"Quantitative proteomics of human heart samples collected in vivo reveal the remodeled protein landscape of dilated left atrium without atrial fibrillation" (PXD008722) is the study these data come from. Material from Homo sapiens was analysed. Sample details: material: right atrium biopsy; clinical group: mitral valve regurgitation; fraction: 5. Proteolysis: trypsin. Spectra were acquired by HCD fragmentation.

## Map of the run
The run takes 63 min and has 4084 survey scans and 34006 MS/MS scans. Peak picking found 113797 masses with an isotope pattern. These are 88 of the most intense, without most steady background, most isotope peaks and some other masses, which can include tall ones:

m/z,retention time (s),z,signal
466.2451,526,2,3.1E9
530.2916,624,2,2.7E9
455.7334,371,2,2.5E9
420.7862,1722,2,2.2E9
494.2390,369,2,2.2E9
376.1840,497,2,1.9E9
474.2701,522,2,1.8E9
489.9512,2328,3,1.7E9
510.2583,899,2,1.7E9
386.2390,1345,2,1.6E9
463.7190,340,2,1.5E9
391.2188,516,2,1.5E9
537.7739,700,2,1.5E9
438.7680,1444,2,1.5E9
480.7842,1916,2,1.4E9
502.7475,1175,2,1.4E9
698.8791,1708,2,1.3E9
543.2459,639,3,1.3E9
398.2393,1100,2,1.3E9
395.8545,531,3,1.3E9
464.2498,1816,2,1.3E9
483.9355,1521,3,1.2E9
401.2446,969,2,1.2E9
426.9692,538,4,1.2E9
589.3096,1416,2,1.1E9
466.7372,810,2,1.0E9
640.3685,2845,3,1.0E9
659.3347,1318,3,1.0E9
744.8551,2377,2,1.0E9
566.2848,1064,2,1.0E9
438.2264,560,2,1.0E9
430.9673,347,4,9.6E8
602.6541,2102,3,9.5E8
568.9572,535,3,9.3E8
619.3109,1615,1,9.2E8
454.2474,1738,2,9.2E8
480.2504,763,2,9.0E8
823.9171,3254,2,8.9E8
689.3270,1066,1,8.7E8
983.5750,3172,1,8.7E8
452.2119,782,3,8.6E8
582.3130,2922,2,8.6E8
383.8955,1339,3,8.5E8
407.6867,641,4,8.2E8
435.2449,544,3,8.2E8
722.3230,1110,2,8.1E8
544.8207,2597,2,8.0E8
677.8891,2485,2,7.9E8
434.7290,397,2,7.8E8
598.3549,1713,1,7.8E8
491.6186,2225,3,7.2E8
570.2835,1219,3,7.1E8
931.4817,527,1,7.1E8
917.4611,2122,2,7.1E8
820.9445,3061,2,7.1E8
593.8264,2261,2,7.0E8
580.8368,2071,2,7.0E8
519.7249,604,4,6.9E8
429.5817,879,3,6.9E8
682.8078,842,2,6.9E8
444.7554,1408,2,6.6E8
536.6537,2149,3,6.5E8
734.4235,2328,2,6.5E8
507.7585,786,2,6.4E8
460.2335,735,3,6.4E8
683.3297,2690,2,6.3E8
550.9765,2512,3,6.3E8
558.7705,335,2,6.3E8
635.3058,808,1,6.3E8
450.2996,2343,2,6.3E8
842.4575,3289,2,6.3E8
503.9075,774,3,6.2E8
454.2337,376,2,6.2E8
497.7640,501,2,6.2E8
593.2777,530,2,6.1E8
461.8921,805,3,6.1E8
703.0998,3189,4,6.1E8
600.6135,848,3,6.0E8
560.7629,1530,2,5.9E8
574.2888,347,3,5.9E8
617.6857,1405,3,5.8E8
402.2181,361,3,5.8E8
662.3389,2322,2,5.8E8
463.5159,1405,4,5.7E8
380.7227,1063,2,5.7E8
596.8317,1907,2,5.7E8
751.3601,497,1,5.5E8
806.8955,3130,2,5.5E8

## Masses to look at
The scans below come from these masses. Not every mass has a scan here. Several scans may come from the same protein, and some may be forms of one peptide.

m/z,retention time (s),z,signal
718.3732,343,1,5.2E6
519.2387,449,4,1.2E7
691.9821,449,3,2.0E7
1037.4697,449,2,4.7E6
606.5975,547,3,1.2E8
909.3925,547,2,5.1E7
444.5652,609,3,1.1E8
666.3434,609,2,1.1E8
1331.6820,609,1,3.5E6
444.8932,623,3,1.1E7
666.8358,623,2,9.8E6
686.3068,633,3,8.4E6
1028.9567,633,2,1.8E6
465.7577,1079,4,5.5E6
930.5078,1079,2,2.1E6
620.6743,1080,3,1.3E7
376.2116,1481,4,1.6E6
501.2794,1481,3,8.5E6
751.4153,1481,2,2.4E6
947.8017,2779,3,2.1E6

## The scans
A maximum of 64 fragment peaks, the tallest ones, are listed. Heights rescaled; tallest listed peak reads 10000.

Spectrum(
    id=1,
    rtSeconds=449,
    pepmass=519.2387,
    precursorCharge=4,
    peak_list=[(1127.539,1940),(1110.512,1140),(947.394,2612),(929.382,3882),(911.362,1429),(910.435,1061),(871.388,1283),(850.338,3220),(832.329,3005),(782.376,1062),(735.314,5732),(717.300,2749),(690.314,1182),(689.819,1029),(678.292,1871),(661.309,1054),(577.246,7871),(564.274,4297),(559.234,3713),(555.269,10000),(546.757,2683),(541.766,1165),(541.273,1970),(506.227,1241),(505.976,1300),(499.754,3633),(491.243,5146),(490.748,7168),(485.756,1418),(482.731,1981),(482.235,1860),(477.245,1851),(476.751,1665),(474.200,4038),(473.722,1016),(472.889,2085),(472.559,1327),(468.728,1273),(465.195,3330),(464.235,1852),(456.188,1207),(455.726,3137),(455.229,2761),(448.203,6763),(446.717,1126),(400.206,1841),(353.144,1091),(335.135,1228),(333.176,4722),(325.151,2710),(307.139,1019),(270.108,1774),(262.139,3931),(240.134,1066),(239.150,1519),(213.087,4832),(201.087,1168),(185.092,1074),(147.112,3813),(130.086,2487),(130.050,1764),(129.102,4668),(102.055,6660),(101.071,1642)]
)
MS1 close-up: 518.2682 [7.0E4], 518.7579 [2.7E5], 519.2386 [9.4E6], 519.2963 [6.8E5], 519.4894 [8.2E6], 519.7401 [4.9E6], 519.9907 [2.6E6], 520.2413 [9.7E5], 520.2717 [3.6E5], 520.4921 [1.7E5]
Fragment matches: 101.07 a1 | 102.06 imm E | 129.10 y1-H2O | 130.09 y1-NH3 | 147.11 y1 | 185.09 int PD-CO | 201.09 int AE | 213.09 int PD | 239.15 b2-H2O | 240.13 b2-NH3 | 262.14 y2 | 270.11 int PDG | 333.18 y3 | 400.21 b6^2+ | 448.20 y4 | 455.23 b7-H2O^2+ | 455.73 b7-NH3^2+ | 464.24 b7^2+ | 465.20 y9-H2O^2+ | 474.20 y9^2+ | 490.75 b8-H2O^2+ | 491.24 b8-NH3^2+ | 499.75 b8^2+ | 555.27 b9-H2O^2+ | 559.23 y5-H2O | 564.27 b9^2+ | 577.25 y5 | 661.31 b11-H2O^2+ | 678.29 y6 | 689.82 b12-H2O^2+ | 690.31 b12-NH3^2+ | 717.30 y7-H2O | 735.31 y7 | 782.38 b6-NH3 | 832.33 y8-H2O | 850.34 y8 | 871.39 b15^2+ | 910.44 b7-NH3 | 929.38 y9-H2O | 947.39 y9 | 1110.51 b9-NH3 | 1127.54 b9
Call: QKQREEQAEPDGTEDADK (very high)

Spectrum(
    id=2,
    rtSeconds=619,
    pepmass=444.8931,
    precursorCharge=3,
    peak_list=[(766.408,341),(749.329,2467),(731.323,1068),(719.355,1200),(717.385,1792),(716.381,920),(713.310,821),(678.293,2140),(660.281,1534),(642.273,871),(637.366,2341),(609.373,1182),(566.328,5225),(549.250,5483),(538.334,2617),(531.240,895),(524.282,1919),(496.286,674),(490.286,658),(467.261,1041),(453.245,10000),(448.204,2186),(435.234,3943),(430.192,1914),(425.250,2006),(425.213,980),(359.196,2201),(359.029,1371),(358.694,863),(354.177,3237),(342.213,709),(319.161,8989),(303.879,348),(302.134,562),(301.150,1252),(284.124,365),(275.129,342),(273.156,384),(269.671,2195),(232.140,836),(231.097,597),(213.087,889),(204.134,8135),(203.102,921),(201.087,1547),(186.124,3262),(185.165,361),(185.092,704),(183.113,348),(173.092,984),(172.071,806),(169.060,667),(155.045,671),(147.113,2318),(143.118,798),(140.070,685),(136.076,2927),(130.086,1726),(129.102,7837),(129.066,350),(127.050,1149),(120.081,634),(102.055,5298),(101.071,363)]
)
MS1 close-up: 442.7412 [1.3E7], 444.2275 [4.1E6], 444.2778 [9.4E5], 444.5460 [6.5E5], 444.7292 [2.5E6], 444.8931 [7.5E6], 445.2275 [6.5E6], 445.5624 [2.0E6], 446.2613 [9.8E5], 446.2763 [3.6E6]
Fragment matches: 102.06 a1 | 129.10 y1-H2O | 130.09 y1-NH3 | 147.11 y1 | 169.06 b2-H2O | 173.09 int AE-CO | 186.12 y2-H2O | 201.09 int AE | 203.10 int ET-CO | 204.13 y2 | 213.09 int ET-H2O | 231.10 int ET | 275.13 y5^2+ | 301.15 y3-H2O | 302.13 y3-NH3 | 319.16 y3 | 342.21 int GGKV | 354.18 b4-H2O | 430.19 y4-H2O | 448.20 y4 | 453.25 b5-H2O | 531.24 y5-H2O | 549.25 y5 | 566.33 b6-H2O | 637.37 b7-H2O | 660.28 y6-H2O | 678.29 y6 | 731.32 y7-H2O | 749.33 y7 | 766.41 b8-H2O
Call: EGGKVIAETEN[Deamidated]GK (very high)

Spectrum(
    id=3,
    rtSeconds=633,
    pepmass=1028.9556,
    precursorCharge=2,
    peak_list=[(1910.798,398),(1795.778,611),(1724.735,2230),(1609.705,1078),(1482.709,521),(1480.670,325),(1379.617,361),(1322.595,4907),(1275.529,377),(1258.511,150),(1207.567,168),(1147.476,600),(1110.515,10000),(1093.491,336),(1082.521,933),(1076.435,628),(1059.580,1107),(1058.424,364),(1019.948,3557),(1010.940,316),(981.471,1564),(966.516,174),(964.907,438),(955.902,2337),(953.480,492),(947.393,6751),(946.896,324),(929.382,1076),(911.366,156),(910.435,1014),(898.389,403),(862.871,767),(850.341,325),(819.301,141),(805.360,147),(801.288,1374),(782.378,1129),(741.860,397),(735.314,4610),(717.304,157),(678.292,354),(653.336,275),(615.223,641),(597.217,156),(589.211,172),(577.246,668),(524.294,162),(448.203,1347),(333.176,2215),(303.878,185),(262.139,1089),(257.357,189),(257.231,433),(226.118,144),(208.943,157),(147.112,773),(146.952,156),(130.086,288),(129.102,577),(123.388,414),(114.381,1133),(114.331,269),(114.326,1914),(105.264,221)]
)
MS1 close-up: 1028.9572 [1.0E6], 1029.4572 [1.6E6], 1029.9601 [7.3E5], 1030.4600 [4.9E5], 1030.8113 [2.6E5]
Relative to scan 1, the neutral mass is about 17.03 Da lighter. Recurring here: scan 1's y2, y3, y4, y5, y6, y7, y8 and y9. Shifted by that mass, divided by the ion's charge: scan 1's b9 to 1110.52, b15^2+ to 862.87.
Fragment matches: 129.10 y1-H2O | 130.09 y1-NH3 | 147.11 y1 | 262.14 y2 | 333.18 y3 | 448.20 y4 | 524.29 b4 | 577.25 y5 | 615.22 int PDGTED | 653.34 b5 | 678.29 y6 | 717.30 y7-H2O | 735.31 y7 | 782.38 b6 | 805.36 b14^2+ | 850.34 y8 | 862.87 b15^2+ | 898.39 b16^2+ | 910.44 b7 | 929.38 y9-H2O | 946.90 b17-H2O^2+ | 947.39 y9 | 953.48 a8 | 955.90 b17^2+ | 981.47 b8 | 1019.95 p-H2O^2+ | 1058.42 y10-H2O | 1076.44 y10 | 1082.52 a9 | 1093.49 b9-NH3 | 1110.52 b9 | 1147.48 y11 | 1207.57 b10 | 1258.51 y12-NH3 | 1275.53 y12 | 1322.60 b11 | 1379.62 b12 | 1480.67 b13 | 1609.71 b14 | 1724.74 b15 | 1795.78 b16 | 1910.80 b17
Call: [Gln->pyro-Glu]-QKQREEQAEPDGTEDADK (very high)

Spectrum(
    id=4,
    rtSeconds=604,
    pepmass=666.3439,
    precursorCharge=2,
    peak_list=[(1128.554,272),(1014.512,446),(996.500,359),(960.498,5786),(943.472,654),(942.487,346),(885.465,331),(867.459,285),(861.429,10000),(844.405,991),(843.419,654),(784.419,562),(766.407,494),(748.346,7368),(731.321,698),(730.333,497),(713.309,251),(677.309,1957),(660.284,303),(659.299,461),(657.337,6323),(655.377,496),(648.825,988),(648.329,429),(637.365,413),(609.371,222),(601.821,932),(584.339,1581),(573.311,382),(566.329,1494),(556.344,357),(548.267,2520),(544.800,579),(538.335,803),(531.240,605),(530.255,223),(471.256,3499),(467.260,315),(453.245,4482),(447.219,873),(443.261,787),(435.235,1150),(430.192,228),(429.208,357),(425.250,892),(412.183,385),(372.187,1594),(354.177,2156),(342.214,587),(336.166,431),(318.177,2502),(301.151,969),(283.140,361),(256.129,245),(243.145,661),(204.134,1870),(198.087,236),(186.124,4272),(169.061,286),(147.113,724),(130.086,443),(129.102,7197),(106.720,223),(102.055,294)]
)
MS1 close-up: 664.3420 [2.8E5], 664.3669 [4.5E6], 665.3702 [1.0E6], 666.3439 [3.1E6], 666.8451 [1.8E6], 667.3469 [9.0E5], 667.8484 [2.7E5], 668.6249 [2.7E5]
Relative to scan 2, this peptide measures about 0.98 Da lighter. Shared peaks include that scan's y1 and y2. Shifted by that mass: that scan's y3 to 318.18, y4 to 447.22, y5 to 548.27, y6 to 677.31, y7 to 748.35.
Fragment matches: 102.06 a1 | 129.10 y1-H2O | 130.09 y1-NH3 | 147.11 y1 | 169.06 b2-H2O | 186.12 y2-H2O | 204.13 y2 | 243.15 int GGK | 301.15 y3-NH3 | 318.18 y3 | 342.21 int GGKV | 354.18 b4-H2O | 372.19 b4 | 429.21 y4-H2O | 430.19 y4-NH3 | 443.26 a5 | 447.22 y4 | 453.25 b5-H2O | 471.26 b5 | 530.26 y5-H2O | 531.24 y5-NH3 | 544.80 y10^2+ | 548.27 y5 | 556.34 a6 | 566.33 b6-H2O | 573.31 y11^2+ | 584.34 b6 | 601.82 y12^2+ | 637.37 b7-H2O | 655.38 b7 | 657.34 p-H2O^2+ | 659.30 y6-H2O | 660.28 y6-NH3 | 677.31 y6 | 730.33 y7-H2O | 731.32 y7-NH3 | 748.35 y7 | 766.41 b8-H2O | 784.42 b8 | 843.42 y8-H2O | 844.41 y8-NH3 | 861.43 y8 | 867.46 b9-H2O | 885.47 b9 | 942.49 y9-H2O | 943.47 y9-NH3 | 960.50 y9 | 996.50 b10-H2O | 1014.51 b10 | 1128.55 b11
Call: EGGKVIAETENGK (very high)

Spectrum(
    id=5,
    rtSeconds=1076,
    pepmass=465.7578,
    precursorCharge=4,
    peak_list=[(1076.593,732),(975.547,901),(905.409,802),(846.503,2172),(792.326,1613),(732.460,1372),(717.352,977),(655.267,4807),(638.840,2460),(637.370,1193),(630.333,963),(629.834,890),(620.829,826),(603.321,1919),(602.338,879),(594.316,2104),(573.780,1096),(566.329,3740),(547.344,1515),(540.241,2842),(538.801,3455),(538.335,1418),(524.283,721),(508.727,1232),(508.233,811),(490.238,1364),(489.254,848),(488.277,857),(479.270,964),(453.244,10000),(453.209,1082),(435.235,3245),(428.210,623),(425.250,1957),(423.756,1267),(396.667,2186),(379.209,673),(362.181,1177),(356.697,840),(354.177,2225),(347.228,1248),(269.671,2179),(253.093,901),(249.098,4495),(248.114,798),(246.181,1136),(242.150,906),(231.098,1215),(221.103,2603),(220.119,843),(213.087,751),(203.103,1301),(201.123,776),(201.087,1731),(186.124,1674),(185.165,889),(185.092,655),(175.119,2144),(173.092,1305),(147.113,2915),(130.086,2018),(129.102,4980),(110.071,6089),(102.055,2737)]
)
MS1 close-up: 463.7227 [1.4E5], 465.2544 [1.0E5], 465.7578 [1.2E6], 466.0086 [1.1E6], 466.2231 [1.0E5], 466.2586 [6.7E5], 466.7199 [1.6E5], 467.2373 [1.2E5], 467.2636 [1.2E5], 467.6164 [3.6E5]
Relative to scan 4, the neutral mass is about 528.33 Da heavier. Recurring here: scan 4's y1. Moved by the same mass: that scan's y2 to 732.46 (y7 here), y3 to 846.50 (y8 here), y4 to 975.55 (y9 here), y5 to 1076.59 (y10 here).
Fragment matches: 102.06 a1 | 129.10 y1-H2O | 130.09 y1-NH3 | 147.11 y1 | 173.09 int AE-CO | 186.12 int GK | 201.09 int AE | 201.12 int TV | 203.10 int ET-CO | 213.09 int ET-H2O | 231.10 int ET | 246.18 y2 | 347.23 y3 | 354.18 b4-H2O | 423.76 y8^2+ | 453.24 b5-H2O | 479.27 y9-H2O^2+ | 488.28 y9^2+ | 538.80 y10^2+ | 547.34 y5 | 566.33 b6-H2O | 594.32 y11-H2O^2+ | 603.32 y11^2+ | 629.83 y12-H2O^2+ | 630.33 y12-NH3^2+ | 637.37 b7-H2O | 638.84 y12^2+ | 732.46 y7 | 846.50 y8 | 975.55 y9 | 1076.59 y10
Call: EGGKVIAETENGKTVTVK (very high)

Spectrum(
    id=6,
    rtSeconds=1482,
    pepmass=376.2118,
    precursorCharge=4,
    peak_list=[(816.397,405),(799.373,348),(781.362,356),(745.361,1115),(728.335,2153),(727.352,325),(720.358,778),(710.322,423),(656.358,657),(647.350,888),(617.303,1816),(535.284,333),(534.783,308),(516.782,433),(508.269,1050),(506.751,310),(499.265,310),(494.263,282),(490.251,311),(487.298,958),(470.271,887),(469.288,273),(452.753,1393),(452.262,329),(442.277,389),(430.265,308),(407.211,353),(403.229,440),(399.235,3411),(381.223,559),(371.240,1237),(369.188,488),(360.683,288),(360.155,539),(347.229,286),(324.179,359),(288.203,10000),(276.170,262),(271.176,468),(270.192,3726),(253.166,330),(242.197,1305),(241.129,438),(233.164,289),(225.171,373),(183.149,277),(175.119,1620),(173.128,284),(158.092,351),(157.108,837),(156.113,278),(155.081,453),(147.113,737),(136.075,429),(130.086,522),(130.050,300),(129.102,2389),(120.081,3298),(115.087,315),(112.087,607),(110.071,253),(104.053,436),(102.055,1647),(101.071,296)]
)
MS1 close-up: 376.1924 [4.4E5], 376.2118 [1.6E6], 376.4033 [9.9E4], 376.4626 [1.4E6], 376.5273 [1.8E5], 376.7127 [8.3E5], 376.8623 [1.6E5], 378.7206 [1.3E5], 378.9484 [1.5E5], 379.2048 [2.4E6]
Fragment matches: 101.07 imm Q | 102.06 imm E | 112.09 imm R-NH3 | 120.08 imm F | 157.11 y1-H2O | 158.09 y1-NH3 | 175.12 y1 | 242.20 a2 | 253.17 b2-NH3 | 270.19 b2 | 271.18 y2-NH3 | 288.20 y2 | 324.18 y5^2+ | 360.16 int PFD | 371.24 a3 | 381.22 b3-H2O | 399.24 b3 | 403.23 y3 | 442.28 a4 | 452.26 b4-H2O | 452.75 y7^2+ | 470.27 b4 | 508.27 y8-NH3^2+ | 516.78 y8^2+ | 647.35 y5
Call: RLEAQTRPFDIR (very high)

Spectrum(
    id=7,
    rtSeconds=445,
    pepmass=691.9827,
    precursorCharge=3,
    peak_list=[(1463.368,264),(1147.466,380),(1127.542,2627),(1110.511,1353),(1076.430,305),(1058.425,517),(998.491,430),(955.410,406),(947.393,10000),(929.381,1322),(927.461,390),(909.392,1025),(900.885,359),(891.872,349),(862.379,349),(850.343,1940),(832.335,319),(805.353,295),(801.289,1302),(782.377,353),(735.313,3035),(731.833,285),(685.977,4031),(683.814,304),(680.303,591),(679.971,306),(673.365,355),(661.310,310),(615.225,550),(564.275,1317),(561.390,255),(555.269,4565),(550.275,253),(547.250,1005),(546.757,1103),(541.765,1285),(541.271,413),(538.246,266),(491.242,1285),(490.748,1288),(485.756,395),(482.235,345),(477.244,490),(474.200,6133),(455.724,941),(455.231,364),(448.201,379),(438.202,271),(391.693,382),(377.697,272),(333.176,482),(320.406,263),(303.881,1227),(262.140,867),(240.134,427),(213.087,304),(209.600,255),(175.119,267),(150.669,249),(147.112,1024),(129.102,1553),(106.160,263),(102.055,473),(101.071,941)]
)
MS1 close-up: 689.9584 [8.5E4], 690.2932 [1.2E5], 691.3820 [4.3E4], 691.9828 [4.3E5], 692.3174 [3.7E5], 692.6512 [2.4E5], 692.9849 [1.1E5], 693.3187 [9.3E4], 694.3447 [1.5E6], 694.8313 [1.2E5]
Same neutral mass as scan 1, at another charge and at about the same time. Recurring here: that scan's y1, y2, y3, y4, y7, y8, y9 and y9^2+.
Fragment matches: 101.07 a1 | 102.06 imm E | 129.10 y1-H2O | 147.11 y1 | 213.09 int PD | 240.13 b2-NH3 | 262.14 y2 | 333.18 y3 | 391.69 b6-NH3^2+ | 448.20 y4 | 455.23 b7-H2O^2+ | 455.72 b7-NH3^2+ | 474.20 y9^2+ | 490.75 b8-H2O^2+ | 491.24 b8-NH3^2+ | 555.27 b9-H2O^2+ | 564.28 b9^2+ | 615.23 int PDGTED | 661.31 b11-H2O^2+ | 685.98 p-H2O^3+ | 735.31 y7 | 782.38 b6-NH3 | 805.35 b14-NH3^2+ | 832.34 y8-H2O | 850.34 y8 | 862.38 b15-H2O^2+ | 900.89 y16-NH3^2+ | 909.39 y16^2+ | 927.46 b7 | 929.38 y9-H2O | 947.39 y9 | 955.41 b17-H2O^2+ | 998.49 b8 | 1058.43 y10-H2O | 1076.43 y10 | 1110.51 b9-NH3 | 1127.54 b9 | 1147.47 y11
Call: QKQREEQAEPDGTEDADK (very high)

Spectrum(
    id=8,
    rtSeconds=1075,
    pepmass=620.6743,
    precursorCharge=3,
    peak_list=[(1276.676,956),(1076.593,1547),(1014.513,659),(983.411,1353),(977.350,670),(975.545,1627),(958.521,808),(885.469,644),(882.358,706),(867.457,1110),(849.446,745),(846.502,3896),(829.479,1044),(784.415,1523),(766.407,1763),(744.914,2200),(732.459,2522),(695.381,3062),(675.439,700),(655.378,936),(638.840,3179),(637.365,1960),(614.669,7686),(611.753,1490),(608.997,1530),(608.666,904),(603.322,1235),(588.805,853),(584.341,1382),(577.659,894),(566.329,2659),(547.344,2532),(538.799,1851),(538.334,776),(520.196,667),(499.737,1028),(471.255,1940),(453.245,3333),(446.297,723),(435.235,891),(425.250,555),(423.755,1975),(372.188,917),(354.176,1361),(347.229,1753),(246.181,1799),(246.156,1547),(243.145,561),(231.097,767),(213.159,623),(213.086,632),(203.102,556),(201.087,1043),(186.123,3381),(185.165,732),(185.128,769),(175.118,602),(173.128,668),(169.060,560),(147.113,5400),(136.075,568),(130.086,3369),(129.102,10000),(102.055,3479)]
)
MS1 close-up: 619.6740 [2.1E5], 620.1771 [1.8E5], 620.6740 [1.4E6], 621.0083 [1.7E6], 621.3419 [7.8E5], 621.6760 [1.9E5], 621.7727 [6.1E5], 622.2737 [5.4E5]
Same neutral mass as scan 5, at another charge and at about the same time. Shared peaks include scan 5's y7, y8, y8^2+, y9, y10, y10^2+, y11^2+ and y12^2+.
Fragment matches: 102.06 a1 | 129.10 y1-H2O | 130.09 y1-NH3 | 147.11 y1 | 169.06 b2-H2O | 185.13 int IA | 185.17 int VI-CO | 186.12 int GK | 201.09 int AE | 203.10 int ET-CO | 213.09 int ET-H2O | 213.16 int VI | 231.10 int ET | 243.15 int GGK | 246.18 y2 | 347.23 y3 | 354.18 b4-H2O | 372.19 b4 | 423.76 y8^2+ | 446.30 y4 | 453.25 b5-H2O | 471.26 b5 | 538.80 y10^2+ | 547.34 y5 | 566.33 b6-H2O | 577.66 y17^3+ | 584.34 b6 | 603.32 y11^2+ | 614.67 p-H2O^3+ | 637.37 b7-H2O | 638.84 y12^2+ | 655.38 b7 | 675.44 y6 | 695.38 y13^2+ | 732.46 y7 | 744.91 y14^2+ | 766.41 b8-H2O | 784.42 b8 | 829.48 y8-NH3 | 846.50 y8 | 867.46 b9-H2O | 885.47 b9 | 958.52 y9-NH3 | 975.55 y9 | 1014.51 b10 | 1076.59 y10 | 1276.68 y12
Call: EGGKVIAETENGKTVTVK (very high)

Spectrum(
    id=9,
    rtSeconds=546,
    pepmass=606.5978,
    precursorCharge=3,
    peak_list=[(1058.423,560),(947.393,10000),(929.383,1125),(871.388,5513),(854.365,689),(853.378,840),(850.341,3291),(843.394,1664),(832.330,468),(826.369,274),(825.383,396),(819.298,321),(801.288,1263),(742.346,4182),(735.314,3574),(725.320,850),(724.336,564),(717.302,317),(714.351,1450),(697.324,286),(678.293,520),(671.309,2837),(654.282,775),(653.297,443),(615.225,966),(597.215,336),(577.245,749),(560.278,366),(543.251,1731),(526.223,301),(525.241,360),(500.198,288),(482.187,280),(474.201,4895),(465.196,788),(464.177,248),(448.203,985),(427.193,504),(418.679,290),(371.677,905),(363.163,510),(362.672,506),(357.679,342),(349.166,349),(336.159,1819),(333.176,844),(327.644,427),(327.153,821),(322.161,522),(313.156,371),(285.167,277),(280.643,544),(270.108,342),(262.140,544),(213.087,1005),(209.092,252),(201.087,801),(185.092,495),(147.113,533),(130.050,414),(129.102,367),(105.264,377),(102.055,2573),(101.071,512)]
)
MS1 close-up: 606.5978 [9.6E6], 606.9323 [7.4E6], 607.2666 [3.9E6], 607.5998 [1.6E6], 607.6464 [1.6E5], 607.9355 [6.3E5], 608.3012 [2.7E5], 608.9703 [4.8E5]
Compared with scan 1, the neutral mass is about 256.15 Da lighter. Shared peaks include that scan's y3, y4, y5, y6, y7, y8, y9 and y9^2+. Moved by the same mass, divided by the ion's charge: that scan's b7^2+ to 336.16 (b5^2+ here), b8^2+ to 371.68 (b6^2+ here), b9 to 871.39 (b7 here).
Fragment matches: 101.07 a1 | 102.06 imm E | 129.10 y1-H2O | 147.11 y1 | 185.09 int PD-CO | 201.09 int AE | 213.09 int PD | 262.14 y2 | 270.11 int PDG | 285.17 b2 | 327.15 b5-H2O^2+ | 327.64 b5-NH3^2+ | 333.18 y3 | 336.16 b5^2+ | 362.67 b6-H2O^2+ | 363.16 b6-NH3^2+ | 371.68 b6^2+ | 427.19 b7-H2O^2+ | 448.20 y4 | 465.20 y9-H2O^2+ | 474.20 y9^2+ | 500.20 int PDGTE | 525.24 b4-H2O | 526.22 b4-NH3 | 543.25 b4 | 577.25 y5 | 615.23 int PDGTED | 653.30 b5-H2O | 654.28 b5-NH3 | 671.31 b5 | 678.29 y6 | 714.35 a6 | 717.30 y7-H2O | 724.34 b6-H2O | 725.32 b6-NH3 | 735.31 y7 | 742.35 b6 | 832.33 y8-H2O | 843.39 a7 | 850.34 y8 | 853.38 b7-H2O | 854.37 b7-NH3 | 871.39 b7 | 929.38 y9-H2O | 947.39 y9 | 1058.42 y10-H2O
Call: QREEQAEPDGTEDADK (very high)

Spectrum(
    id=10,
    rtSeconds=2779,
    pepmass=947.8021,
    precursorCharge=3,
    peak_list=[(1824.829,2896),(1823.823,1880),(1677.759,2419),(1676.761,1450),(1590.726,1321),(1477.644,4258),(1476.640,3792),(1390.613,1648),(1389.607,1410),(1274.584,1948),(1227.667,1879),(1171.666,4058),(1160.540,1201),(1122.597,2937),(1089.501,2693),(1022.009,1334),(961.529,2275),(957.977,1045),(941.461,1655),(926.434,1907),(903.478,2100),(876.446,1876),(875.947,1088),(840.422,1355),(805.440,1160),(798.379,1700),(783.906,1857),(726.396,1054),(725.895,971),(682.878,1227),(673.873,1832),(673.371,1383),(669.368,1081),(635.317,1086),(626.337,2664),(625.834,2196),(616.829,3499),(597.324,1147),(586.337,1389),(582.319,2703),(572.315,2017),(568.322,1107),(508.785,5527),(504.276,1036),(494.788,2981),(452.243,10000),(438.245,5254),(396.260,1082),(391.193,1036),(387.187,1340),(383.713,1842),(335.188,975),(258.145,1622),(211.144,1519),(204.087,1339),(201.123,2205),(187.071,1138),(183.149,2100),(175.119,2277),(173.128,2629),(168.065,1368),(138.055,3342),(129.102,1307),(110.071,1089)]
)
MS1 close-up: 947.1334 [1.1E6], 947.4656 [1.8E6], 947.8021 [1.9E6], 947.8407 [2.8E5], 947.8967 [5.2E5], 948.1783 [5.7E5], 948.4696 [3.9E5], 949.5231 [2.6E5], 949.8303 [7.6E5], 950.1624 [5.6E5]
Fragment matches: 110.07 imm H | 173.13 int SI-CO | 175.12 y1 | 201.12 int SI | 335.19 b6^2+ | 383.71 b7^2+ | 391.19 y3 | 452.24 b8^2+ | 504.28 y4 | 508.79 b9^2+ | 572.32 b5 | 582.32 b10^2+ | 616.83 b11-H2O^2+ | 625.83 b11^2+ | 626.34 b11^2+ M+1 | 635.32 y5 | 669.37 b6 | 673.37 b12-H2O^2+ | 673.87 b12-H2O^2+ M+1 | 725.90 b13^2+ | 726.40 b13^2+ M+1 | 798.38 y6 | 840.42 b15^2+ | 875.95 b16^2+ | 876.45 b16^2+ M+1 | 903.48 b8 | 926.43 y7 | 941.46 p-NH3^3+ | 1089.50 y8 | 1160.54 y9 | 1274.58 y10 | 1389.61 y11 | 1390.61 y11 M+1 | 1476.64 y12 | 1477.64 y12 M+1 | 1676.76 y14 | 1677.76 y14 M+1 | 1823.82 y15 | 1824.83 y15 M+1
Call: KRSEAPPHIFSISDNAYQYMLTDR as its M+2 isotope (very high)

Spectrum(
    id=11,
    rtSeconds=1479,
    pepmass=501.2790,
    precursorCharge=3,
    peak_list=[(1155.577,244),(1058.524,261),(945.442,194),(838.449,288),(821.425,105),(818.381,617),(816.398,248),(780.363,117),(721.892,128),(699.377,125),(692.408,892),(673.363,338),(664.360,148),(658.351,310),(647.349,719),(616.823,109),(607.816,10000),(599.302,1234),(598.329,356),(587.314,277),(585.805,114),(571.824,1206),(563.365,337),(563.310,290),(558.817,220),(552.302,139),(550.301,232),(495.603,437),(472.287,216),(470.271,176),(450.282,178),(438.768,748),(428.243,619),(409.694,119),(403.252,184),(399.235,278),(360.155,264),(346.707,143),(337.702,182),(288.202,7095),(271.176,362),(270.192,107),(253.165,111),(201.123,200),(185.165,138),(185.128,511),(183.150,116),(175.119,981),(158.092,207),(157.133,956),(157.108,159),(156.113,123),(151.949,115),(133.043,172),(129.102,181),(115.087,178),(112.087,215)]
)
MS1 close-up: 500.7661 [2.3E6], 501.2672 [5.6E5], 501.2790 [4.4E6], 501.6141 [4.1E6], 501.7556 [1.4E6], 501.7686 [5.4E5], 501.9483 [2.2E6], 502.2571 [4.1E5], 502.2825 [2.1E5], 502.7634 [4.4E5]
The same neutral mass as scan 6, in a different charge state and at about the same time. The peaks in common include scan 6's b2, b3, b4, y1, y2 and y5.
Fragment matches: 112.09 imm R-NH3 | 157.11 y1-H2O | 158.09 y1-NH3 | 175.12 y1 | 253.17 b2-NH3 | 270.19 b2 | 271.18 y2-NH3 | 288.20 y2 | 360.16 int PFD | 399.24 b3 | 428.24 b7^2+ | 470.27 b4 | 495.60 p-NH3^3+ | 550.30 y4 | 552.30 y9^2+ | 598.33 b5 | 599.30 b10-NH3^2+ | 607.82 b10^2+ | 616.82 y10^2+ | 647.35 y5 | 664.36 b11^2+ | 673.36 y11^2+ | 699.38 b6 | 838.45 b7-NH3
Call: RLEAQTRPFDIR (very high)

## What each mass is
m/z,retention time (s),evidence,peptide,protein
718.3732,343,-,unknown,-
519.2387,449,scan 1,QKQREEQAEPDGTEDADK,MYH6
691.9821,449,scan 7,QKQREEQAEPDGTEDADK,MYH6
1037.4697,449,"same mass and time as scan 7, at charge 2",QKQREEQAEPDGTEDADK,MYH6
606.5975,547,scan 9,QREEQAEPDGTEDADK,MYH6
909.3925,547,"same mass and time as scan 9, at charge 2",QREEQAEPDGTEDADK,MYH6
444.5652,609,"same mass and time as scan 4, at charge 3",EGGKVIAETENGK,MYH6
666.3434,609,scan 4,EGGKVIAETENGK,MYH6
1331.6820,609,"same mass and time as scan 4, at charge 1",EGGKVIAETENGK,MYH6
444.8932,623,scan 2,EGGKVIAETEN[Deamidated]GK,MYH6
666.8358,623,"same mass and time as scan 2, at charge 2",EGGKVIAETEN[Deamidated]GK,MYH6
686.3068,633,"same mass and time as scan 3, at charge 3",[Gln->pyro-Glu]-QKQREEQAEPDGTEDADK,MYH6
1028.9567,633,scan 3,[Gln->pyro-Glu]-QKQREEQAEPDGTEDADK,MYH6
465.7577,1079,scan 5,EGGKVIAETENGKTVTVK,MYH6
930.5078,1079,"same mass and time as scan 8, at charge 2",EGGKVIAETENGKTVTVK,MYH6
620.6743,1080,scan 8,EGGKVIAETENGKTVTVK,MYH6
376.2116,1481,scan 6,RLEAQTRPFDIR,MYH6
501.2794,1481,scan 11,RLEAQTRPFDIR,MYH6
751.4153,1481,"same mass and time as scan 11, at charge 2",RLEAQTRPFDIR,MYH6
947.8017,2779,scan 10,KRSEAPPHIFSISDNAYQYMLTDR as its M+2 isotope,MYH6 (or a close relative)

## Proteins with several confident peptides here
- Scans 1, 2, 3, 4, 5, 6, 7, 8, 9, 10 and 11: 6 peptides of Myosin-6 (MYH6, P13533). These scans cover residues 23-34, 55-72, 146-169 and 367-384 of its 1939 residues. 1 of the peptides could also come from a close relative.